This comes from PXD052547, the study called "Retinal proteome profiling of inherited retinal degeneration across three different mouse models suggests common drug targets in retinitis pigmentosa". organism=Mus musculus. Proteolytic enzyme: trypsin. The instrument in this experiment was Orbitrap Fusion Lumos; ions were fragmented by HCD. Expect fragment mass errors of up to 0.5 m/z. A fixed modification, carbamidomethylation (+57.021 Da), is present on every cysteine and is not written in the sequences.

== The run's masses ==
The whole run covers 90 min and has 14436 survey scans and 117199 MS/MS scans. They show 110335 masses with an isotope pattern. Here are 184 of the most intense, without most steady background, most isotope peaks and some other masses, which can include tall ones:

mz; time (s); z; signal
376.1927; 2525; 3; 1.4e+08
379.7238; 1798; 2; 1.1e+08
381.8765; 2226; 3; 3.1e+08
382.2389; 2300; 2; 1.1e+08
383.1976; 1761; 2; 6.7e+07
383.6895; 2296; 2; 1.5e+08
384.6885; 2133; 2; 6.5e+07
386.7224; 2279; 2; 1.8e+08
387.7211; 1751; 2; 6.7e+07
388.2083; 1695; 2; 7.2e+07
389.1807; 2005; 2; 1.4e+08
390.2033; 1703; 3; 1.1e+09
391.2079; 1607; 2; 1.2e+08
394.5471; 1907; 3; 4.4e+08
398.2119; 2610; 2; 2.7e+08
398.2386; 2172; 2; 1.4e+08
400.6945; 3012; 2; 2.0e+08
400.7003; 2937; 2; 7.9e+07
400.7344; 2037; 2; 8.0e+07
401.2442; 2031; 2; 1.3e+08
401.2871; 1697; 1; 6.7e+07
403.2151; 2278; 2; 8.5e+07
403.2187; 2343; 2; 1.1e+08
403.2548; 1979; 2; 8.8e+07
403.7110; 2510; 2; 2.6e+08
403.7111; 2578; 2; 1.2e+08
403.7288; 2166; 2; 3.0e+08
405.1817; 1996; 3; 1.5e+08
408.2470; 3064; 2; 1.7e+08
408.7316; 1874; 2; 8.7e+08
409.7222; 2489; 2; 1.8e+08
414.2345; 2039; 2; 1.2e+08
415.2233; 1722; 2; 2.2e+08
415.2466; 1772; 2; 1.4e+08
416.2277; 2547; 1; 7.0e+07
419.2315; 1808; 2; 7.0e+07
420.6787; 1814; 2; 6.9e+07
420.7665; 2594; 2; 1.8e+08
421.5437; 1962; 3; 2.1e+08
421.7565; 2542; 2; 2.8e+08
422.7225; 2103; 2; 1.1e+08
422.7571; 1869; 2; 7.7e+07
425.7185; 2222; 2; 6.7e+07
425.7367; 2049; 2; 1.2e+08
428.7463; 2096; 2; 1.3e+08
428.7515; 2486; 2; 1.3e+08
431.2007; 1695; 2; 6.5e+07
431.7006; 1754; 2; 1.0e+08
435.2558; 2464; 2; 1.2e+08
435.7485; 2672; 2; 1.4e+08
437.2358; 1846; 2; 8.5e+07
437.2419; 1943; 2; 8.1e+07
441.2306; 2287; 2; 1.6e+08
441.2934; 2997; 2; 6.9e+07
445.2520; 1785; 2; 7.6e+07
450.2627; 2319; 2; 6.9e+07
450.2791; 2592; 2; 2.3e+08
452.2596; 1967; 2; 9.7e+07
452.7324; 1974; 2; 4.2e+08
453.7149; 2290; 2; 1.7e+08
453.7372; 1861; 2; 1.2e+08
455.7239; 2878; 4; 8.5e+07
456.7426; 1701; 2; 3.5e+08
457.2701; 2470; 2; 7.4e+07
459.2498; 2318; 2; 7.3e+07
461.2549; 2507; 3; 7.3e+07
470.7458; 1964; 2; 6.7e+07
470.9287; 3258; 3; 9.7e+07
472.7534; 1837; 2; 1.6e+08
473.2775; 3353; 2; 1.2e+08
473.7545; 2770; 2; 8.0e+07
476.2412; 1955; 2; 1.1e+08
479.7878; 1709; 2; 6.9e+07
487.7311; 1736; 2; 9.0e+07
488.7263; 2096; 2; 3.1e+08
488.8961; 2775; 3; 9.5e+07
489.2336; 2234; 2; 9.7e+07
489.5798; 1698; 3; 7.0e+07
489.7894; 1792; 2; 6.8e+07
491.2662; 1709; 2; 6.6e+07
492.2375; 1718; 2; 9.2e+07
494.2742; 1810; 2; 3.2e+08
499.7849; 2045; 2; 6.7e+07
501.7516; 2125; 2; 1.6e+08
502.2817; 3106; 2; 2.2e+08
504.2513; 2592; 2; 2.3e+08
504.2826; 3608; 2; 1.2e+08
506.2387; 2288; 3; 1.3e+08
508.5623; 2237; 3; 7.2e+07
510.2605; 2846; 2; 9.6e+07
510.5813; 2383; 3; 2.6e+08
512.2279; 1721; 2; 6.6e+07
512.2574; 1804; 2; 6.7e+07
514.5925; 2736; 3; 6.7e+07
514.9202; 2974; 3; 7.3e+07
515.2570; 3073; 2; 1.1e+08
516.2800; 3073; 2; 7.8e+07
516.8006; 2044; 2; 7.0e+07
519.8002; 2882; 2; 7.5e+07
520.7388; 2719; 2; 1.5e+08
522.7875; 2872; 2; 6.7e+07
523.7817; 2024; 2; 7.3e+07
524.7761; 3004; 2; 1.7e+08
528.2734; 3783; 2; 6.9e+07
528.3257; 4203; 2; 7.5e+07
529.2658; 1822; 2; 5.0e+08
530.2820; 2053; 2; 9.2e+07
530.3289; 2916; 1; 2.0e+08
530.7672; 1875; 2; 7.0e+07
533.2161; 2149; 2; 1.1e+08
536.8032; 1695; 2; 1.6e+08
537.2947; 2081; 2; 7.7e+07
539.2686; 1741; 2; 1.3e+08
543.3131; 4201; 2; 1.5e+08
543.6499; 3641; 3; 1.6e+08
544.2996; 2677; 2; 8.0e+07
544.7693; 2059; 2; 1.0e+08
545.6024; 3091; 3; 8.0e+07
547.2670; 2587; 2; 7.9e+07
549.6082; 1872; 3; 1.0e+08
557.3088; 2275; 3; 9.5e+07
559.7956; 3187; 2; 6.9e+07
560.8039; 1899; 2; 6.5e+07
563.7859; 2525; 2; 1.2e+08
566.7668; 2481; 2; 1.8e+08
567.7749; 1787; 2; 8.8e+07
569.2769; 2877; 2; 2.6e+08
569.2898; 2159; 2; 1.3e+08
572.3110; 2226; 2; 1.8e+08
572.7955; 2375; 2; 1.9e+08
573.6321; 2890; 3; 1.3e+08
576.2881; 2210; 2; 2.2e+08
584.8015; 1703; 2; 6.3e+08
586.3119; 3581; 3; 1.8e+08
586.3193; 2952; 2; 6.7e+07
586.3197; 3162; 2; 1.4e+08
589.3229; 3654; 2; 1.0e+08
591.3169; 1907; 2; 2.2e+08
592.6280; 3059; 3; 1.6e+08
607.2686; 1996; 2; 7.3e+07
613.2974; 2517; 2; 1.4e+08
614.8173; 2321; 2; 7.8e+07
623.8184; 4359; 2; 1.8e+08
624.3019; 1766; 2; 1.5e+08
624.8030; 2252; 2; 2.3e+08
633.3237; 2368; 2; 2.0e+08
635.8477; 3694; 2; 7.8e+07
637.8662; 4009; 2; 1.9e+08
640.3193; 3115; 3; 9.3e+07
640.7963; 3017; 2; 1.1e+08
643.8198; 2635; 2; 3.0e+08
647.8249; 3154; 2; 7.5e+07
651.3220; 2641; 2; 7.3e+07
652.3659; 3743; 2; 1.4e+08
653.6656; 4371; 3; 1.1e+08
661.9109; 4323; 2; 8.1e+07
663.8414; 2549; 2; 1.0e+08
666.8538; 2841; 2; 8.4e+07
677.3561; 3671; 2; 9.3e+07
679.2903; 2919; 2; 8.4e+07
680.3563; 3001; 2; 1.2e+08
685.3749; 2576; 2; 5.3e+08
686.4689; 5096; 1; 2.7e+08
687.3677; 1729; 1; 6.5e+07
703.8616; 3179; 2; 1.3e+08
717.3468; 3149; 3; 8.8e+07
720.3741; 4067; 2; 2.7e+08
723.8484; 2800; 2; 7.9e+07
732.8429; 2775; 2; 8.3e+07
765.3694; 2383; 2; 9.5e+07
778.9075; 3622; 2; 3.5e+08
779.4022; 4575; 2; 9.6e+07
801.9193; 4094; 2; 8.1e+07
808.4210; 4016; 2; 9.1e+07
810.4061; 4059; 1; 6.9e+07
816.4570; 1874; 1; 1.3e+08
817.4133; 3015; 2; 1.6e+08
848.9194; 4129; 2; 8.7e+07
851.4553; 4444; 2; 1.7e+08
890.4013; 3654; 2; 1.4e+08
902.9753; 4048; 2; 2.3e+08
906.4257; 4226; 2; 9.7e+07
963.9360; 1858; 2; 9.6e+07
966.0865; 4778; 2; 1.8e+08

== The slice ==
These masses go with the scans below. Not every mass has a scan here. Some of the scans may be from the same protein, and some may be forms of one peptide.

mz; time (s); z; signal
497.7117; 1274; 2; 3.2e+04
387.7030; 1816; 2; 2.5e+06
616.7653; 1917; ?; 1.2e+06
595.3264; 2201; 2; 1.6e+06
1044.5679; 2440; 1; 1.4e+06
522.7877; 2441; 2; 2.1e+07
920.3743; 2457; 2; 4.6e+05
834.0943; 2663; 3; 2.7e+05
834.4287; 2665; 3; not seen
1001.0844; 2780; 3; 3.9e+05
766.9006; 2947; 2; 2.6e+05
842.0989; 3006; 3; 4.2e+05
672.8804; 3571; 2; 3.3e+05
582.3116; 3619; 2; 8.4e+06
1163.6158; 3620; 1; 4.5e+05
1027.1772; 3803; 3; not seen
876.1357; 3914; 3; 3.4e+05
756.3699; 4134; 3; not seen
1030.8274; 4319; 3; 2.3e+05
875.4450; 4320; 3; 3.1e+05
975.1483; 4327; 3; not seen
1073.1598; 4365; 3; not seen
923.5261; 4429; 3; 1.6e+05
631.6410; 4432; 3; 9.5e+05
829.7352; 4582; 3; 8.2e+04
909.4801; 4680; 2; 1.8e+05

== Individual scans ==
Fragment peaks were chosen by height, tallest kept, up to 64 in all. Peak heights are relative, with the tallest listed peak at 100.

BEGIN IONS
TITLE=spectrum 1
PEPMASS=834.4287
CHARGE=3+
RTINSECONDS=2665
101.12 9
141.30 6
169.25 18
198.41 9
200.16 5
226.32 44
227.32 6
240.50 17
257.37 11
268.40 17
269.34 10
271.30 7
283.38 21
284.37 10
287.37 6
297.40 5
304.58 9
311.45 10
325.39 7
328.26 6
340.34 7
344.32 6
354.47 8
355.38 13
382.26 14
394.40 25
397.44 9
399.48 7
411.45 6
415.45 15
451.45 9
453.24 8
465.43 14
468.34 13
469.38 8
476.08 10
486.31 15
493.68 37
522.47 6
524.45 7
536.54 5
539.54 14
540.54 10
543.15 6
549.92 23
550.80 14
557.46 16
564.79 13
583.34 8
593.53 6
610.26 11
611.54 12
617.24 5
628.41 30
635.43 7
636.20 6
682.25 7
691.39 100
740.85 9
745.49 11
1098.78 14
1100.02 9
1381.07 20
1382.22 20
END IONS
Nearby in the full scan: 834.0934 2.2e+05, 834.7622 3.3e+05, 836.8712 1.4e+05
Peptide: ASQQAAAPQPAVPGQPQQGSFVAHK as its M+1 isotope (65%) / ASQQAAAPQPAVPGQ(deam)PQQGSFVAHK (15%) / something else (20%)
Source protein: Zinc finger CCCH domain-containing protein 18 (Zc3h18, Q0P678)
Assigned peaks, assuming the first: 355.38 y(3), 745.49 y(7), 1098.78 y(10), 549.92 y(10) 2+, 1381.07 y(13), 740.85 y(14) 2+, 287.37 b(3), 415.45 b(4), 486.31 b(5), 557.46 b(6), 628.41 b(7), 476.08 b(10) 2+, 682.25 y(13)-H2O 2+, 141.30 b(2)-H2O, 397.44 b(4)-H2O, 468.34 b(5)-H2O, 539.54 b(6)-H2O, 611.54 b(7)-NH3, 1382.22 y(13) M+1

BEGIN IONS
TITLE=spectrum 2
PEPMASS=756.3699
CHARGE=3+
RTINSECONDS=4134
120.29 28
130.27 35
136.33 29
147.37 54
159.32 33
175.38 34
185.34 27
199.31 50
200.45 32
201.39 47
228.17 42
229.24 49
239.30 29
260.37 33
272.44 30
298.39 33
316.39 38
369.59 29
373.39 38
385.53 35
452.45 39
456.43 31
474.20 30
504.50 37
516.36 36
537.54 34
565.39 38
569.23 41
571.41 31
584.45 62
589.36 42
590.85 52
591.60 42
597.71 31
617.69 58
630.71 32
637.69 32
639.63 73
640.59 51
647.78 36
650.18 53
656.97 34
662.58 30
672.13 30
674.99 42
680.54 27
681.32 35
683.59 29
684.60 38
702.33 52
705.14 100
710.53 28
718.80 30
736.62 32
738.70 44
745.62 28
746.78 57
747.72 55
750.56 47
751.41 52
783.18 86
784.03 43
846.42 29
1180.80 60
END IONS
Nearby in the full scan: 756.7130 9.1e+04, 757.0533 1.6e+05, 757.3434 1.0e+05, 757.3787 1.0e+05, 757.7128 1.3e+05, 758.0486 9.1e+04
Peptide: IDSAEWGVDLPSVEAQLGSHR as its M+1 isotope (50%) / IDSAEWGVDLPSVEAQ(deam)LGSHR (20%) / something else (30%)
Source protein: Plectin (Plec, Q9QXS1), if the peptide is right
Assigned peaks, assuming the first: 175.38 y(1), 456.43 y(4), 569.23 y(5), 1180.80 y(11), 590.85 y(11) 2+, 647.78 y(12) 2+, 705.14 y(13) 2+, 783.18 y(15) 2+, 718.80 y(20) 3+, 229.24 b(2), 316.39 b(3), 516.36 b(5), 702.33 b(6), 745.62 y(14)-H2O 2+, 159.32 Imm-W

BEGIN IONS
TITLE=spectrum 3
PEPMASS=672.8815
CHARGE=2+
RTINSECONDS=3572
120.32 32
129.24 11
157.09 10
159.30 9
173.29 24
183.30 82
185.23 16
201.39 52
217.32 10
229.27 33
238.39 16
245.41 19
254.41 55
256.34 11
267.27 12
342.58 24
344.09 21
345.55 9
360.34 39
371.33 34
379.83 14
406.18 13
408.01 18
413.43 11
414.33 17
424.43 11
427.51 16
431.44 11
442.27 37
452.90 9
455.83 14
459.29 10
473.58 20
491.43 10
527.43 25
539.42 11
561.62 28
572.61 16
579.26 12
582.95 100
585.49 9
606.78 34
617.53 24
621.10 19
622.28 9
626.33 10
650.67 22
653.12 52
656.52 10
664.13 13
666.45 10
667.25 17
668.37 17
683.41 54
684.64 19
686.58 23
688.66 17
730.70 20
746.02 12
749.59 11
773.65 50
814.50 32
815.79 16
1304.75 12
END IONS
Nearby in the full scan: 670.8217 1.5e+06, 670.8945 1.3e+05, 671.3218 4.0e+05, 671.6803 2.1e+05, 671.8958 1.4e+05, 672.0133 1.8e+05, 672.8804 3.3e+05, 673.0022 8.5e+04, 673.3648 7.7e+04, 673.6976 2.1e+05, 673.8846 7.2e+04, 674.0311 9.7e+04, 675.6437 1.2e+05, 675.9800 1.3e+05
Peptide: EVMIVGVGEK(carb)IK (55%) / EVMIVGVGEKIK(carb) (35%)
Source protein: ATP synthase F(1) complex subunit gamma, mitochondrial (Atp5f1c, Q91VR2)
Assigned peaks, assuming the first: 431.44 y(3), 617.53 y(5), 773.65 y(7), 229.27 b(2), 360.34 b(3), 129.24 y(1)-H2O, 413.43 y(3)-H2O, 201.39 a(2), 664.13 precursor-H2O 2+

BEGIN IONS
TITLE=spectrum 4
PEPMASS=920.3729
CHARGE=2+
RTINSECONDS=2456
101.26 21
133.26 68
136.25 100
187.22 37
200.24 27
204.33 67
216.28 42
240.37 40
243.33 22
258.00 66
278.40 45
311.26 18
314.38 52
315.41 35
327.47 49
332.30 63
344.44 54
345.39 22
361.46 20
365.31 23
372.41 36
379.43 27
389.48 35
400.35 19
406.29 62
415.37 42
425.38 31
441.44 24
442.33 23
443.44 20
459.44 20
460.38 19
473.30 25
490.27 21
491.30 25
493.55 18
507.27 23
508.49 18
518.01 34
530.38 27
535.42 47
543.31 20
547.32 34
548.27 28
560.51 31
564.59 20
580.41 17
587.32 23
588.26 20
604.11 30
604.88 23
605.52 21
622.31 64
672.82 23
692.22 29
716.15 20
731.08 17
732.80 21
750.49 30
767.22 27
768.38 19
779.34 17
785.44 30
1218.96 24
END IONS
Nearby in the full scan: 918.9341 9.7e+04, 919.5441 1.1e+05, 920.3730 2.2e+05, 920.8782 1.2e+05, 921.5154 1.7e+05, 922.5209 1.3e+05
Peptide: YNQESYGSSGGYSQQAN (99%)
Source protein: Synaptoporin (Synpr, Q8BGN8)
Assigned peaks: 133.26 y(1), 204.33 y(2), 332.30 y(3), 547.32 y(5), 278.40 b(2), 406.29 b(3), 535.42 b(4), 622.31 b(5), 785.44 b(6), 314.38 y(3)-H2O, 530.38 y(5)-NH3, 605.52 b(5)-NH3, 507.27 a(4)

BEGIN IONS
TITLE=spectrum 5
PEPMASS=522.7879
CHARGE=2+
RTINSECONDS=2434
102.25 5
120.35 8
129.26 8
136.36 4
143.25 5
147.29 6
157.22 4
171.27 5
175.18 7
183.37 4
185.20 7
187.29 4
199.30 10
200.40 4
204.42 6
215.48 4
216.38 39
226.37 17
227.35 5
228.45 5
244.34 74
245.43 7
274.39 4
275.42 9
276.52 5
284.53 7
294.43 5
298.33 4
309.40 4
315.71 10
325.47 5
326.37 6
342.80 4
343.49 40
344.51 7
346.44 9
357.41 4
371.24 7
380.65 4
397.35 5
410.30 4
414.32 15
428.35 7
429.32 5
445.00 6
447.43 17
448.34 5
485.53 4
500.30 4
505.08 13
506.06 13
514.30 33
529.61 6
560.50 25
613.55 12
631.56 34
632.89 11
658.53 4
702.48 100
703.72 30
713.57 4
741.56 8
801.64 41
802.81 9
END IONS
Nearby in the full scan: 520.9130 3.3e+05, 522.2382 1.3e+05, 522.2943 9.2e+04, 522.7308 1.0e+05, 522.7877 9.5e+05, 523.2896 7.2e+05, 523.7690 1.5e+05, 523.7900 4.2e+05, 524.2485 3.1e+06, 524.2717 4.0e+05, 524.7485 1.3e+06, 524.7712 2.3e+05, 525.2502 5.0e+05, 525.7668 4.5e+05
Peptide: NEVAALTAAGK (99%)
Source protein: ATP synthase F(1) complex subunit gamma, mitochondrial (Atp5f1c, Q91VR2)
Assigned peaks: 147.29 y(1), 204.42 y(2), 275.42 y(3), 346.44 y(4), 447.43 y(5), 560.50 y(6), 631.56 y(7), 702.48 y(8), 801.64 y(9), 244.34 b(2), 343.49 b(3), 414.32 b(4), 485.53 b(5), 129.26 y(1)-H2O, 187.29 y(2)-NH3, 613.55 y(7)-H2O, 226.37 b(2)-H2O, 325.47 b(3)-H2O, 326.37 b(3)-NH3, 397.35 b(4)-NH3, 216.38 a(2), 448.34 y(5) M+1, 802.81 y(9) M+1

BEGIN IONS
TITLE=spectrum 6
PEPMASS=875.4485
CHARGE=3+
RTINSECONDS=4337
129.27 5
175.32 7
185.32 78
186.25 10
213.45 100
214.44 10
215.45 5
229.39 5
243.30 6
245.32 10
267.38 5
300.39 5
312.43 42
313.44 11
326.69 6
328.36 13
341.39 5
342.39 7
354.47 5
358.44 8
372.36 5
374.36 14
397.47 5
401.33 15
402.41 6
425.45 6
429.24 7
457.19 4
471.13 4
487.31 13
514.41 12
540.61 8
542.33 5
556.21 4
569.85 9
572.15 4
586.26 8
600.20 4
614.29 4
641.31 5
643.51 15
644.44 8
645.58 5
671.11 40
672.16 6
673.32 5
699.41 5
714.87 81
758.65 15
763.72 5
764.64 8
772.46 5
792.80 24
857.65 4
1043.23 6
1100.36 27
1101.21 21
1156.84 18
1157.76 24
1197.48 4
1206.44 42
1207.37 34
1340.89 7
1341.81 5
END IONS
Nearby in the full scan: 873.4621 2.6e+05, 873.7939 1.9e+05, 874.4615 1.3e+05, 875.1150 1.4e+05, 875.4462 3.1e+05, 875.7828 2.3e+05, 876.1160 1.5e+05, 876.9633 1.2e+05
Peptide: unassigned

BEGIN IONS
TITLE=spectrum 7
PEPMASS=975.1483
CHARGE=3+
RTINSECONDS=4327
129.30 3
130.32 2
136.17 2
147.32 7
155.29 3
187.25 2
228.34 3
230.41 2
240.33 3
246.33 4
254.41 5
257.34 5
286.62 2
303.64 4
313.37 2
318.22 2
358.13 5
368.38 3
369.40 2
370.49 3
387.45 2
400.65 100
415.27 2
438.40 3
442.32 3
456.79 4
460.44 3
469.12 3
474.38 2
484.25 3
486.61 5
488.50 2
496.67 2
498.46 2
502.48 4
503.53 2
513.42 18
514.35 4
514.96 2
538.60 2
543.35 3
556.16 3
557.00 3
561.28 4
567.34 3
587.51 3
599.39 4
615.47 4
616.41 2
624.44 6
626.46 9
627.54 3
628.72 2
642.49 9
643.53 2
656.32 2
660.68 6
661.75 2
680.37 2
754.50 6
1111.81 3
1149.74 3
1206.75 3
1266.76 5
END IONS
Peptide: SSVGETVYGGSDELSDDITQQQLLPGVK as its M+1 isotope (90%)
Source protein: Transcription elongation factor SPT5 (Supt5h, O55201)
Assigned peaks: 400.65 y(4), 513.42 y(5), 626.46 y(6), 754.50 y(7), 1111.81 y(10), 460.44 b(5), 561.28 b(6), 660.68 b(7), 129.30 y(1)-H2O, 228.34 y(2)-H2O, 313.37 b(4)-H2O, 642.49 b(7)-H2O, 136.17 Imm-Y, 514.35 y(5) M+1, 627.54 y(6) M+1, 643.53 b(7)-H2O M+1, 661.75 b(7) M+1

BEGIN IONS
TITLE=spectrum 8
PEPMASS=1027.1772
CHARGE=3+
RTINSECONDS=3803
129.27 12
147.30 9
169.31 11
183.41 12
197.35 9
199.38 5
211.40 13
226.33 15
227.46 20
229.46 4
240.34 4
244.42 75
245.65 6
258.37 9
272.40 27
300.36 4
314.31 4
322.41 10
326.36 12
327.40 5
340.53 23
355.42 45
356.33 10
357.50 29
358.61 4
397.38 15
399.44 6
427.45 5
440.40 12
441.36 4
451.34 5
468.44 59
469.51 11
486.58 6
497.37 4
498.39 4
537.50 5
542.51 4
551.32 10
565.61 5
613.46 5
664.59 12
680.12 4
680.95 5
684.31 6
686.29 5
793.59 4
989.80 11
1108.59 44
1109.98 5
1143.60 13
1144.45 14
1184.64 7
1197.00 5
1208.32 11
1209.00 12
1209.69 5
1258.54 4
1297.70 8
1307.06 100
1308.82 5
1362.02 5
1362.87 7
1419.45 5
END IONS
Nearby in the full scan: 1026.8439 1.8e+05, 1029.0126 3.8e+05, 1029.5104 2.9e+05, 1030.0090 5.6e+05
Peptide: LPEQPVEAPSEIADSSMTRPQ(deam)ESLELPK (35%) / LPEQPVEAPSEIADSSMTRPQESLELPK as its M+1 isotope (5%) / something else (60%)
Source protein: Protein SON (Son, Q9QX47), if the peptide is right
Assigned peaks, assuming the first: 147.30 y(1), 244.42 y(2), 357.50 y(3), 486.58 y(4), 300.36 y(5) 2+, 1108.59 y(20) 2+, 1144.45 y(21) 2+, 1209.00 y(22) 2+, 1258.54 y(23) 2+, 1307.06 y(24) 2+, 989.80 y(27) 3+, 211.40 b(2), 468.44 b(4), 565.61 b(5), 664.59 b(6), 793.59 b(7), 397.38 b(7) 2+, 129.27 y(1)-H2O, 226.33 y(2)-H2O, 322.41 b(3)-H2O, 451.34 b(4)-NH3, 183.41 a(2), 440.40 a(4), 537.50 a(5), 340.53 b(3) or y(3)-NH3, 358.61 y(3) M+1

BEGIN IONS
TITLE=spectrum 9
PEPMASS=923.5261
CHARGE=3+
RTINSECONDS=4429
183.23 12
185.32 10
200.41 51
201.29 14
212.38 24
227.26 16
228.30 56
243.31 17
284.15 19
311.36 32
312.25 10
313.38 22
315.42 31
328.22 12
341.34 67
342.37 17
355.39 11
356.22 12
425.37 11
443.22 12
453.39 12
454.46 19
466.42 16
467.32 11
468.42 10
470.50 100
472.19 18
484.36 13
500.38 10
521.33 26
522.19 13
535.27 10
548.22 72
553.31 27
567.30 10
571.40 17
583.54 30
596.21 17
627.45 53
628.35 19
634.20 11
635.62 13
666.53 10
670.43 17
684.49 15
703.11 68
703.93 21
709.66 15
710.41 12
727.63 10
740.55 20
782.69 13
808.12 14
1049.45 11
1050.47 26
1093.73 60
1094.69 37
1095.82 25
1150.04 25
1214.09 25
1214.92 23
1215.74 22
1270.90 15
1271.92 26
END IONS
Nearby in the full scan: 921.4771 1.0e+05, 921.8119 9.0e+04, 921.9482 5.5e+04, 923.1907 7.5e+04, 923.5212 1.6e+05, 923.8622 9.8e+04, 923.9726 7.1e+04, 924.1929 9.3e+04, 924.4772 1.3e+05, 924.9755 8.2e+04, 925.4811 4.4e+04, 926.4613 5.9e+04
Peptide: NLLEISGPETVPLPNVPSVALPSKPAK as its M+1 isotope (75%) / NLLEISGPETVPLPN(deam)VPSVALPSKPAK (10%) / something else (15%)
Source protein: Charged multivesicular body protein 4b (Chmp4b, Q9D8B3)
Assigned peaks, assuming the first: 315.42 y(3), 627.45 y(6), 740.55 y(7), 548.22 y(11) 2+, 703.11 y(14) 2+, 808.12 y(16) 2+, 1150.04 y(23) 2+, 1270.90 y(25) 2+, 228.30 b(2), 341.34 b(3), 470.50 b(4), 583.54 b(5), 670.43 b(6), 727.63 b(7), 425.37 y(4)-H2O, 453.39 b(4)-NH3, 313.38 a(3), 200.41 a(2) or y(2)-H2O, 628.35 y(6) M+1

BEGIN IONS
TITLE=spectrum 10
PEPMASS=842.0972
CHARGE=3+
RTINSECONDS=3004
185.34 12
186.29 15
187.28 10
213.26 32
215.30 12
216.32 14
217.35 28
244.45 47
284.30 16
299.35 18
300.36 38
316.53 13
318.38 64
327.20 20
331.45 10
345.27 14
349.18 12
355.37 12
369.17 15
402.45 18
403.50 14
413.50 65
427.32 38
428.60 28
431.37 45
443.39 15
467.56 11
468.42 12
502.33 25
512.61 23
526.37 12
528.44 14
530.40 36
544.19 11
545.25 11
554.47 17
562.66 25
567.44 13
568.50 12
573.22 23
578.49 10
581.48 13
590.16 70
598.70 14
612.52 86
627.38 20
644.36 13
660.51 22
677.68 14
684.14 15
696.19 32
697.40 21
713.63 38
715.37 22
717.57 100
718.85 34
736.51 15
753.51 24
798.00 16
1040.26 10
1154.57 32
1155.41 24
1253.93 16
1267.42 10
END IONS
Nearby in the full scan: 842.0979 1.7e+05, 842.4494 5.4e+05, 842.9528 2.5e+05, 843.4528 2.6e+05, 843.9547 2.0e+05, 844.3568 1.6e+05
Peptide: no peptide assigned

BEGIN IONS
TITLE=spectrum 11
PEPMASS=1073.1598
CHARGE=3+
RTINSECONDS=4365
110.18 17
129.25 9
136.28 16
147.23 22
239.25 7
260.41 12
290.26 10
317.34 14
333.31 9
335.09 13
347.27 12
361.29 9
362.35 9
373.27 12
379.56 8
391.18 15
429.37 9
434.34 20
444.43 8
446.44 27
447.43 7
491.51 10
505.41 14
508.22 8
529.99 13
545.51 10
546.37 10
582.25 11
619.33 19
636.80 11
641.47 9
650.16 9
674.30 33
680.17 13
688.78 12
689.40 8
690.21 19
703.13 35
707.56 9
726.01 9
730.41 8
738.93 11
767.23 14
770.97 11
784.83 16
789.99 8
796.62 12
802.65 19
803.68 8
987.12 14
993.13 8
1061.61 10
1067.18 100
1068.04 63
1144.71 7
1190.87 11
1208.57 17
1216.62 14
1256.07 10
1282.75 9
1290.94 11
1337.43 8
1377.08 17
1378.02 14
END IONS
Peptide: SSPSFSSLHYQ(deam)DAGNYVCETALQEVEGLK (50%) / SSPSFSSLHYQDAGN(deam)YVCETALQEVEGLK (25%) / SSPSFSSLHYQDAGNYVCETALQEVEGLK as its M+1 isotope (5%) / something else (20%)
Source protein: CD166 antigen (Alcam, Q61490), if the peptide is right
Assigned peaks, assuming the first: 147.23 y(1), 260.41 y(2), 317.34 y(3), 446.44 y(4), 545.51 y(5), 674.30 y(6), 802.65 y(7), 1216.62 y(11), 1144.71 y(20) 2+, 1208.57 b(22) 2+, 129.25 y(1)-H2O, 429.37 y(4)-NH3, 1067.18 precursor-H2O 3+, 110.18 Imm-H, 136.28 Imm-Y, 447.43 y(4) M+1, 803.68 y(7) M+1

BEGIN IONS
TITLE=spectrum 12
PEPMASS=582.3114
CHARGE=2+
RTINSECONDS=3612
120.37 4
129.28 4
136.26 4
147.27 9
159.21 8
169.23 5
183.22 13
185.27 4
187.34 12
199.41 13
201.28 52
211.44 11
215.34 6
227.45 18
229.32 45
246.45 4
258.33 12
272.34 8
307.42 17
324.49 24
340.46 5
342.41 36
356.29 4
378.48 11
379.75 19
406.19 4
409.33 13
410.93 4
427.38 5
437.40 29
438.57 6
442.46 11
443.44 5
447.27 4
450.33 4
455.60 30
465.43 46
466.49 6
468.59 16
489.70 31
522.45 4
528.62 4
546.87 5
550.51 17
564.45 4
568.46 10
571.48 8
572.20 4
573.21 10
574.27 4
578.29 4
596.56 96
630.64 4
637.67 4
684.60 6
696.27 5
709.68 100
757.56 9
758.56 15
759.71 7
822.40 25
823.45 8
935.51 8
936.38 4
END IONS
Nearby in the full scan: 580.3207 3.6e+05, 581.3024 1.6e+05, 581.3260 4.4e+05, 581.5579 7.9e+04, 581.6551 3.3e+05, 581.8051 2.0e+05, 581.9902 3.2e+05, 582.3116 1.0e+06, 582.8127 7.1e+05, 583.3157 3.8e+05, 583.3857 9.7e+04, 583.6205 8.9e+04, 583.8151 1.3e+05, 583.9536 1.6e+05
Peptide: EVLLLMSACK (99%)
Source protein: Synaptoporin (Synpr, Q8BGN8)
Assigned peaks: 147.27 y(1), 307.42 y(2), 378.48 y(3), 465.43 y(4), 596.56 y(5), 709.68 y(6), 468.59 y(8) 2+, 229.32 b(2), 342.41 b(3), 455.60 b(4), 129.28 y(1)-H2O, 211.44 b(2)-H2O, 324.49 b(3)-H2O, 437.40 b(4)-H2O, 550.51 b(5)-H2O, 201.28 a(2), 438.57 b(4)-H2O M+1, 466.49 y(4) M+1

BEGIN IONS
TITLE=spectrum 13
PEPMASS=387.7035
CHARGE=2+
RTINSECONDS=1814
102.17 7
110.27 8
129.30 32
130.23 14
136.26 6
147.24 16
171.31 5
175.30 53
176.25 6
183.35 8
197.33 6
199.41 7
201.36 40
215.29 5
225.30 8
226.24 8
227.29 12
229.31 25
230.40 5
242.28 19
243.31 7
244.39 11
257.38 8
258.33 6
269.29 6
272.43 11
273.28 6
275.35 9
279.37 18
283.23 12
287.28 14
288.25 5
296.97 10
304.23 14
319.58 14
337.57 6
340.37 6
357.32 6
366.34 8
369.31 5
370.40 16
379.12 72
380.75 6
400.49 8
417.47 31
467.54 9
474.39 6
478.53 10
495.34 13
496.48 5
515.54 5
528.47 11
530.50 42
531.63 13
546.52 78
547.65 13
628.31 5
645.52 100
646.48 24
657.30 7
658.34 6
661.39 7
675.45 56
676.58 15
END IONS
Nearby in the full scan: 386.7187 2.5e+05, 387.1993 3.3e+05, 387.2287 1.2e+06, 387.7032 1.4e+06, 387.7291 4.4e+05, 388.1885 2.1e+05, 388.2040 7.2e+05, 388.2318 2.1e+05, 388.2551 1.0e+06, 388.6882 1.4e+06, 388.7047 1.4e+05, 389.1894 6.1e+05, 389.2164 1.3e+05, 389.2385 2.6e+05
Peptide: QDLSSPK (90%)
Source protein: Zinc finger protein 438 (Zfp438, Q8BFX2)
Assigned peaks: 147.24 y(1), 357.32 b(3), 129.30 y(1)-H2O, 400.49 y(4)-H2O, 340.37 b(3)-NH3, 227.29 b(2)-NH3 or y(2)-NH3, 244.39 y(2) or b(2), 379.12 precursor-H2O 2+

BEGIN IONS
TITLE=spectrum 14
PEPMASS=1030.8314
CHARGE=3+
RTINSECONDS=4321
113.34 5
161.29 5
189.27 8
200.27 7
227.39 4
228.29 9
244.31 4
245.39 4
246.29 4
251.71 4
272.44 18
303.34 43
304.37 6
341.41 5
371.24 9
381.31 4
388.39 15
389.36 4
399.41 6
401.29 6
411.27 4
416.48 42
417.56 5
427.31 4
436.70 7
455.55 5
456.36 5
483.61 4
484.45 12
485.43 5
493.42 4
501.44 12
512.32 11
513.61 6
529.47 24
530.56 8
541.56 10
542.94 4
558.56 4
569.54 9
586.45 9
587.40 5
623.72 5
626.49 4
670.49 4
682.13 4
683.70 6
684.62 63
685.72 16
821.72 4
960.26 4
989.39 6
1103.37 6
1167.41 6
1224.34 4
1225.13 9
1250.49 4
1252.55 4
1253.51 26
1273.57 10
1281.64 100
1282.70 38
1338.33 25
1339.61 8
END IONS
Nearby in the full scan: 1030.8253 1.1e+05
Peptide: GMNLLGGDENLGPEVGMQ(deam)ETLLHPGEEPR (45%) / GMNLLGGDEN(deam)LGPEVGMQETLLHPGEEPR (20%) / GMNLLGGDENLGPEVGMQETLLHPGEEPR as its M+1 isotope (10%) / something else (25%)
Source protein: Protein SON (Son, Q9QX47), if the peptide is right
Assigned peaks, assuming the first: 272.44 y(2), 401.29 y(3), 684.62 y(6), 821.72 y(7), 989.39 y(18) 2+, 1167.41 y(21) 2+, 1253.51 y(23) 2+, 1338.33 y(25) 2+, 189.27 b(2), 303.34 b(3), 416.48 b(4), 529.47 b(5), 586.45 b(6), 399.41 b(4)-NH3, 626.49 b(7)-NH3, 161.29 a(2), 388.39 a(4), 501.44 a(5) or b(10) 2+, 512.32 b(5)-NH3 or y(4)-H2O, 569.54 b(6)-NH3 or y(5)-H2O, 417.56 b(4) M+1, 685.72 y(6) M+1

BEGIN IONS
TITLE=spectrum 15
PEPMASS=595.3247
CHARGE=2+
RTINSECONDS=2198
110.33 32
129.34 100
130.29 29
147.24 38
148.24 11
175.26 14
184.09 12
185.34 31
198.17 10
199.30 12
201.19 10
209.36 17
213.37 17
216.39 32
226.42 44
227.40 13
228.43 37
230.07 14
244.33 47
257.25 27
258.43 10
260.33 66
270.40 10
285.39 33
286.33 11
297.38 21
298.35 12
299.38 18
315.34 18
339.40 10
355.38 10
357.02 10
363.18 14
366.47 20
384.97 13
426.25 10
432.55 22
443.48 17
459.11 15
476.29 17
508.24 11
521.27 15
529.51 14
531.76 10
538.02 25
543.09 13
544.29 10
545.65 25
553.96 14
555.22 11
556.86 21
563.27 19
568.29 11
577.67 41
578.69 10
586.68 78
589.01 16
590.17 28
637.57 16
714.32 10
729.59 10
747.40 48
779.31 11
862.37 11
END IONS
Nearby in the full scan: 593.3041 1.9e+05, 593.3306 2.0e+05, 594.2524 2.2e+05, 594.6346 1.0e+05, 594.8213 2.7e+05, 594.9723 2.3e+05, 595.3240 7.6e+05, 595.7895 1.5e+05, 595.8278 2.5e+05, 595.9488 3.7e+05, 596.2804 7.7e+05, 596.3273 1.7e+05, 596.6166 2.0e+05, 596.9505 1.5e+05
Peptide: DKAQTTLGDLK (99%)
Source protein: Complexin-3 (Cplx3, Q8R1B5)
Assigned peaks: 147.24 y(1), 260.33 y(2), 432.55 y(4), 747.40 y(7), 538.02 y(10) 2+, 244.33 b(2), 315.34 b(3), 443.48 b(4), 129.34 y(1)-H2O, 729.59 y(7)-H2O, 297.38 b(3)-H2O, 426.25 b(4)-NH3, 216.39 a(2), 586.68 precursor-H2O 2+

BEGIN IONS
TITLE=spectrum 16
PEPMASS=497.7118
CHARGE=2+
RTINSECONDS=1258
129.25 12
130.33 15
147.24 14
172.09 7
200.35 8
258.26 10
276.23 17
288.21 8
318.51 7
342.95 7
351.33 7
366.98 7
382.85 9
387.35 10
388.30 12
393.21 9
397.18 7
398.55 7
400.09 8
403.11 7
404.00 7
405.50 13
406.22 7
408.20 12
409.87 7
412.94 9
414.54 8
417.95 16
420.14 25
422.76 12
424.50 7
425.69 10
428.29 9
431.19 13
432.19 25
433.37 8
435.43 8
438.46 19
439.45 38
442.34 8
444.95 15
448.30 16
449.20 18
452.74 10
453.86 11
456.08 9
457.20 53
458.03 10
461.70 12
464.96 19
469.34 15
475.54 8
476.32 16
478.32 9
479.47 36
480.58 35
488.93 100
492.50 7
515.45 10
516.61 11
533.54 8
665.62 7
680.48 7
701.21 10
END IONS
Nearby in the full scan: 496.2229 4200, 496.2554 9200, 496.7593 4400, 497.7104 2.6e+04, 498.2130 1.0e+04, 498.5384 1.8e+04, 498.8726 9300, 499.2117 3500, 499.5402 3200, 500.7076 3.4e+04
Peptide: QADM(ox)QEEK (99%)
Source protein: Puromycin-sensitive aminopeptidase (Npepps, Q11011)
Assigned peaks: 147.24 y(1), 276.23 y(2), 680.48 y(5), 200.35 b(2), 129.25 y(1)-H2O, 172.09 a(2), 258.26 y(2)-H2O or y(4)-H2O 2+, 488.93 precursor-H2O 2+

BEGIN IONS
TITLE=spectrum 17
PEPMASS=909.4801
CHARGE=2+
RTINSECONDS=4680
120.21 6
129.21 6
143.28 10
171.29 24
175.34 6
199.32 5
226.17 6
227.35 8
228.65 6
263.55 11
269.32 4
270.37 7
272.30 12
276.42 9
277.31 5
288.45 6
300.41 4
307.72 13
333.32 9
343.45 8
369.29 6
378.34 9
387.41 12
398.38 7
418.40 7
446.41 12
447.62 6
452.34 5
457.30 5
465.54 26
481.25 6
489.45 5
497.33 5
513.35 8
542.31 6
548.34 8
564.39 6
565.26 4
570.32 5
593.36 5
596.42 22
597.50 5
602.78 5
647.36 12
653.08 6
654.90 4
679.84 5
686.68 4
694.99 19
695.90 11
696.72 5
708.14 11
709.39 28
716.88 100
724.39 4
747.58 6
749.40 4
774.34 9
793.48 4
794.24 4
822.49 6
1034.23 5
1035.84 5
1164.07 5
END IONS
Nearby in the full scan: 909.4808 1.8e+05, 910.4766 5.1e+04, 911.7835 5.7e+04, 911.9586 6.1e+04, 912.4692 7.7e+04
Compared with scan 12, this peptide measures about 654.34 Da heavier. Recurring here: scan 12's y(3), y(4), y(5) and y(6).
Peptide: VATDPK(carb)EVLLLMSACK (90%)
Source protein: Synaptoporin (Synpr, Q8BGN8)
Assigned peaks: 378.34 y(3), 465.54 y(4), 596.42 y(5), 709.39 y(6), 822.49 y(7), 716.88 y(12) 2+, 774.34 y(13) 2+, 171.29 b(2), 272.30 b(3), 387.41 b(4), 129.21 y(1)-H2O, 369.29 b(4)-H2O, 143.28 a(2), 597.50 y(5) M+1

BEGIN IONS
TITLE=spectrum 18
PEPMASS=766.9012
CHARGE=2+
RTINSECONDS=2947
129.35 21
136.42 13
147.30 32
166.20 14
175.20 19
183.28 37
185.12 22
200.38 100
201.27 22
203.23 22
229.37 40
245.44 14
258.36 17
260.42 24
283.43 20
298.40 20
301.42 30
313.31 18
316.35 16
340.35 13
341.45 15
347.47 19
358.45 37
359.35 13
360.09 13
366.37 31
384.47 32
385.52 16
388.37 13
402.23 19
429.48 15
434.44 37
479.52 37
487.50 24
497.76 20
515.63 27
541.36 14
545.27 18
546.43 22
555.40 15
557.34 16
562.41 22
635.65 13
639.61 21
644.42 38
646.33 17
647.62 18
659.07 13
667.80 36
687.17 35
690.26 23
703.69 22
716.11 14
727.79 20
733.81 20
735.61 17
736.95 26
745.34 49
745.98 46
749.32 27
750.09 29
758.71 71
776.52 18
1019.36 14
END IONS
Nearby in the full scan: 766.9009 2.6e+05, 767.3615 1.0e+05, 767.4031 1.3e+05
Peptide: AQTTLGDLK(carb)QSAEK (90%)
Source protein: Complexin-3 (Cplx3, Q8R1B5)
Assigned peaks: 147.30 y(1), 347.47 y(3), 434.44 y(4), 562.41 y(5), 733.81 y(6), 667.80 y(12) 2+, 200.38 b(2), 301.42 b(3), 402.23 b(4), 515.63 b(5), 129.35 y(1)-H2O, 258.36 y(2)-H2O, 183.28 b(2)-NH3, 283.43 b(3)-H2O, 384.47 b(4)-H2O, 555.40 b(6)-NH3, 487.50 a(5)

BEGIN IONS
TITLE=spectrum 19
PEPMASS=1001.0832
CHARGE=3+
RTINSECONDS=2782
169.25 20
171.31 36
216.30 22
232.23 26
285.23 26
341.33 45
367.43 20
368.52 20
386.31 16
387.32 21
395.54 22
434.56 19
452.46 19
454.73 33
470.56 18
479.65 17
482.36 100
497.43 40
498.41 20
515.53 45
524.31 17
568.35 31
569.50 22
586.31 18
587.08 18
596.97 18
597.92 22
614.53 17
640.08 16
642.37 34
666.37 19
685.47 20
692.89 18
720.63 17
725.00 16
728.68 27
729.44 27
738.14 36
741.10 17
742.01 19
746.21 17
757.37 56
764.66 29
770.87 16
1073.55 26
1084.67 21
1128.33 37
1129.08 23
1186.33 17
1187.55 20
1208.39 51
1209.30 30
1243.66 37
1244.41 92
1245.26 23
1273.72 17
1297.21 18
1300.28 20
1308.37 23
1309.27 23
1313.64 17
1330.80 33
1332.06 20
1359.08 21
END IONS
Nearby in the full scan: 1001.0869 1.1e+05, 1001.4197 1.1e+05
Peptide: LGNTEACSPCHCSPVGSLSTQCDSYGR as its M+1 isotope (85%) / something else (15%)
Source protein: Laminin subunit gamma-1 (Lamc1, P02468)
Assigned peaks: 232.23 y(2), 482.36 y(4), 757.37 y(6), 1073.55 y(9), 1273.72 y(11), 1330.80 y(12), 1084.67 y(19) 2+, 1128.33 y(20) 2+, 1208.39 y(21) 2+, 1243.66 y(22) 2+, 1308.37 y(23) 2+, 171.31 b(2), 285.23 b(3), 386.31 b(4), 586.31 b(6), 614.53 b(11) 2+, 738.14 b(13) 2+, 1313.64 y(12)-NH3, 497.43 b(5)-H2O, 568.35 b(6)-H2O

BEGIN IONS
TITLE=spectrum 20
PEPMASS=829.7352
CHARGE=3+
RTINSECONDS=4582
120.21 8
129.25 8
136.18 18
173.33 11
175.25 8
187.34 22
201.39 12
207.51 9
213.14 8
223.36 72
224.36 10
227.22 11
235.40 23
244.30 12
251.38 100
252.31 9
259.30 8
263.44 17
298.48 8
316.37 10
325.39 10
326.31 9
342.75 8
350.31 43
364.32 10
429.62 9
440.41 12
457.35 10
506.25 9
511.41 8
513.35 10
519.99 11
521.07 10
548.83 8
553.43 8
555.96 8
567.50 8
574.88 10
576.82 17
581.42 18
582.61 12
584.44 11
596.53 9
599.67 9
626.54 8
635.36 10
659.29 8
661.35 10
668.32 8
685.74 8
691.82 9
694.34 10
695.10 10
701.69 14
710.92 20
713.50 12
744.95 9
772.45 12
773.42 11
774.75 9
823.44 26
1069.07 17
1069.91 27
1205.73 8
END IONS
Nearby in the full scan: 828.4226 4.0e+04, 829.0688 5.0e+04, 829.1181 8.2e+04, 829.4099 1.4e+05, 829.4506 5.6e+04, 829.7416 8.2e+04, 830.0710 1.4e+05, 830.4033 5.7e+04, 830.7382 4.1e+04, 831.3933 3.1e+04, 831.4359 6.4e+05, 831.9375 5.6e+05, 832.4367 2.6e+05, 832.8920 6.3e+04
Peptide: SYVYAEEPNIDIHN(deam)FLGTFTR (50%) / SYVYAEEPN(deam)IDIHNFLGTFTR (30%) / SYVYAEEPNIDIHNFLGTFTR as its M+1 isotope (10%)
Source protein: Probable phospholipid-transporting ATPase IIA (Atp9a, O70228)
Assigned peaks, assuming the first: 175.25 y(1), 581.42 y(5), 661.35 y(11) 2+, 659.29 y(17) 3+, 1069.91 y(18) 2+, 251.38 b(2), 350.31 b(3), 513.35 b(4), 584.44 b(5), 713.50 b(6), 259.30 y(2)-NH3, 574.88 b(10)-H2O 2+, 223.36 a(2), 120.21 Imm-F, 136.18 Imm-Y

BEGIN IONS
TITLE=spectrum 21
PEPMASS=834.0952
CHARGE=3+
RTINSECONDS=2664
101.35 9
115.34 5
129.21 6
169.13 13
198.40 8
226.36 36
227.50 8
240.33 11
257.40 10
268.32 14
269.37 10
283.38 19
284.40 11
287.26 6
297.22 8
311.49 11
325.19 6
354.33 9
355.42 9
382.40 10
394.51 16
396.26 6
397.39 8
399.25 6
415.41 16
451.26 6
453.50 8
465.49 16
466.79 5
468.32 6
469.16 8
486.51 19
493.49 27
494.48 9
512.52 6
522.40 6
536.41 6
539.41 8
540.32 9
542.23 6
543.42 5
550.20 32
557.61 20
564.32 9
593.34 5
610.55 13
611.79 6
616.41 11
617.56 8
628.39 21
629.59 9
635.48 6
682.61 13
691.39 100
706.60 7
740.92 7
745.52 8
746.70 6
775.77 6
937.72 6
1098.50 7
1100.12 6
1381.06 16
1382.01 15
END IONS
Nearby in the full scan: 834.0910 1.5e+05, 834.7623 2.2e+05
Peptide: ASQQAAAPQPAVPGQPQQGSFVAHK (99%)
Source protein: Zinc finger CCCH domain-containing protein 18 (Zc3h18, Q0P678)
Assigned peaks: 745.52 y(7), 1381.06 y(13), 287.26 b(3), 415.41 b(4), 486.51 b(5), 557.61 b(6), 628.39 b(7), 397.39 b(4)-H2O, 468.32 b(5)-H2O, 539.41 b(6)-H2O, 540.32 b(6)-NH3, 610.55 b(7)-H2O, 550.20 y(10) 2+ or y(16) 3+, 1382.01 y(13) M+1

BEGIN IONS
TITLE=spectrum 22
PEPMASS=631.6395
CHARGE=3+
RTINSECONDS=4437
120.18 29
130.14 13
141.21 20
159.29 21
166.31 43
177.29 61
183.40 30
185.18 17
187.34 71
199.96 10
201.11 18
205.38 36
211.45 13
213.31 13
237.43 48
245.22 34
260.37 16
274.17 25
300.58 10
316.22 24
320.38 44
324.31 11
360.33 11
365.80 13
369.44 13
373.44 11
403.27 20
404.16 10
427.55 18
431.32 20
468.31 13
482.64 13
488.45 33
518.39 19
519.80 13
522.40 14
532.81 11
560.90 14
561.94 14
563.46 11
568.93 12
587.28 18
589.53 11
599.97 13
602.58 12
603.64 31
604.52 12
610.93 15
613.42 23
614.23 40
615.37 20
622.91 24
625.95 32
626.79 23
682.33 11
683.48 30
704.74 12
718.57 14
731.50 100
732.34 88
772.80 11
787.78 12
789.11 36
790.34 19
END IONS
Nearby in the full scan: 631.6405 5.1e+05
Peptide: ADEDPIMGFHQMFLLK as its M+1 isotope (65%) / ADEDPIMGFHQ(deam)MFLLK (15%) / something else (20%)
Source protein: Nuclear transport factor 2 (Nutf2, P61971), if the peptide is right
Assigned peaks, assuming the first: 260.37 y(2), 373.44 y(3), 560.90 y(9) 2+, 731.50 y(12) 2+, 789.11 y(13) 2+, 316.22 b(3), 431.32 b(4), 187.34 y(3) 2+ or b(2), 120.18 Imm-F

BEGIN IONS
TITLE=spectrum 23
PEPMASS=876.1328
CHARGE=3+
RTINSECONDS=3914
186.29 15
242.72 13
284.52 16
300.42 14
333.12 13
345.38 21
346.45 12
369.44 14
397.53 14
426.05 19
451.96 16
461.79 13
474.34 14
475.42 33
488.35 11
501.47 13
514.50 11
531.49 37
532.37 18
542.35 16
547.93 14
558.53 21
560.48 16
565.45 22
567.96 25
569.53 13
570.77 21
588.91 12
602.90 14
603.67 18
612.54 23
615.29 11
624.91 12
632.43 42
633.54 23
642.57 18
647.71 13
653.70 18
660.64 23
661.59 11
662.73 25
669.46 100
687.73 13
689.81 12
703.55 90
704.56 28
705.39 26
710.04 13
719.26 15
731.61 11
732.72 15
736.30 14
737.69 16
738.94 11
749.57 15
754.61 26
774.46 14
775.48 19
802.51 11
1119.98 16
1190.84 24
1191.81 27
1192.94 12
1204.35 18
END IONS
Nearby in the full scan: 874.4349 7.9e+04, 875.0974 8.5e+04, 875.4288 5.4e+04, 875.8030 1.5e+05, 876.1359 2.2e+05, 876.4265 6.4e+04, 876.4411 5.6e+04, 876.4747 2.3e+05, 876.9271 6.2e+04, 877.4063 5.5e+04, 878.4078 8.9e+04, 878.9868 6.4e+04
Peptide: SIHNLGTILTTNAVASETVATGEGLR as its M+1 isotope (45%) / SIHNLGTILTTN(deam)AVASETVATGEGLR (35%) / something else (20%)
Source protein: Tripartite motif-containing protein 2 (Trim2, Q9ESN6)
Assigned peaks, assuming the first: 345.38 y(3), 474.34 y(4), 531.49 y(5), 632.43 y(6), 703.55 y(7), 802.51 y(8), 560.48 y(11) 2+, 1190.84 y(12), 565.45 b(5), 475.42 b(9) 2+, 704.56 y(7) M+1

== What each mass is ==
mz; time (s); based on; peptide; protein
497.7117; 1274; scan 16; QADM(ox)QEEK; Npepps
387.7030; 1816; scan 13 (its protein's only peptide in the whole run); QDLSSPK; Zfp438 (rests on one peptide)
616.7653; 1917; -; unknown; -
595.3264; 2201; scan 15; DKAQTTLGDLK; Cplx3
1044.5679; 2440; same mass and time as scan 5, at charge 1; NEVAALTAAGK; Atp5f1c
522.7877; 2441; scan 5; NEVAALTAAGK; Atp5f1c
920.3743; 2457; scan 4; YNQESYGSSGGYSQQAN; Synpr
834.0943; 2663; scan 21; ASQQAAAPQPAVPGQPQQGSFVAHK; Zc3h18
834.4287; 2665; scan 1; ASQQAAAPQPAVPGQPQQGSFVAHK as its M+1 isotope (modification uncertain); Zc3h18
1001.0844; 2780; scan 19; LGNTEACSPCHCSPVGSLSTQCDSYGR as its M+1 isotope; Lamc1
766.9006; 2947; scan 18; AQTTLGDLK(carb)QSAEK; Cplx3
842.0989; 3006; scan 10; unknown; -
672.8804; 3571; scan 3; EVMIVGVGEK(carb)IK (site uncertain); Atp5f1c
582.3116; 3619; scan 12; EVLLLMSACK; Synpr
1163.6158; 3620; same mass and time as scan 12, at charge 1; EVLLLMSACK; Synpr
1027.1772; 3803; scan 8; LPEQPVEAPSEIADSSMTRPQ(deam)ESLELPK (only a guess); Son, if the peptide is right
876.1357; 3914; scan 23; SIHNLGTILTTNAVASETVATGEGLR as its M+1 isotope (uncertain); Trim2
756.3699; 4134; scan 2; IDSAEWGVDLPSVEAQLGSHR as its M+1 isotope (only a guess); Plec, if the peptide is right
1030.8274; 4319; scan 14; GMNLLGGDENLGPEVGMQ(deam)ETLLHPGEEPR (only a guess); Son, if the peptide is right
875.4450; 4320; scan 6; unknown; -
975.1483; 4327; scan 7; SSVGETVYGGSDELSDDITQQQLLPGVK as its M+1 isotope; Supt5h
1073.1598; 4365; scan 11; SSPSFSSLHYQ(deam)DAGNYVCETALQEVEGLK (only a guess); Alcam, if the peptide is right
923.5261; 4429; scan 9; NLLEISGPETVPLPNVPSVALPSKPAK as its M+1 isotope (uncertain); Chmp4b
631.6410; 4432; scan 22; ADEDPIMGFHQMFLLK as its M+1 isotope (uncertain); Nutf2, if the peptide is right
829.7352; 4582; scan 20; SYVYAEEPNIDIHN(deam)FLGTFTR (modification uncertain); Atp9a
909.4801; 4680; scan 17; VATDPK(carb)EVLLLMSACK; Synpr

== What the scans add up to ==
- Scans 3 and 5: 2 peptides of ATP synthase F(1) complex subunit gamma, mitochondrial (Atp5f1c, Q91VR2). These scans cover residues 116-138 of its 298 residues.
- Scans 4, 12 and 17: 3 peptides of Synaptoporin (Synpr, Q8BGN8). These scans cover residues 144-159 and 227-243 of its 265 residues.
- Scans 15 and 18: 2 peptides of Complexin-3 (Cplx3, Q8R1B5). These scans cover residues 139-154 of its 158 residues.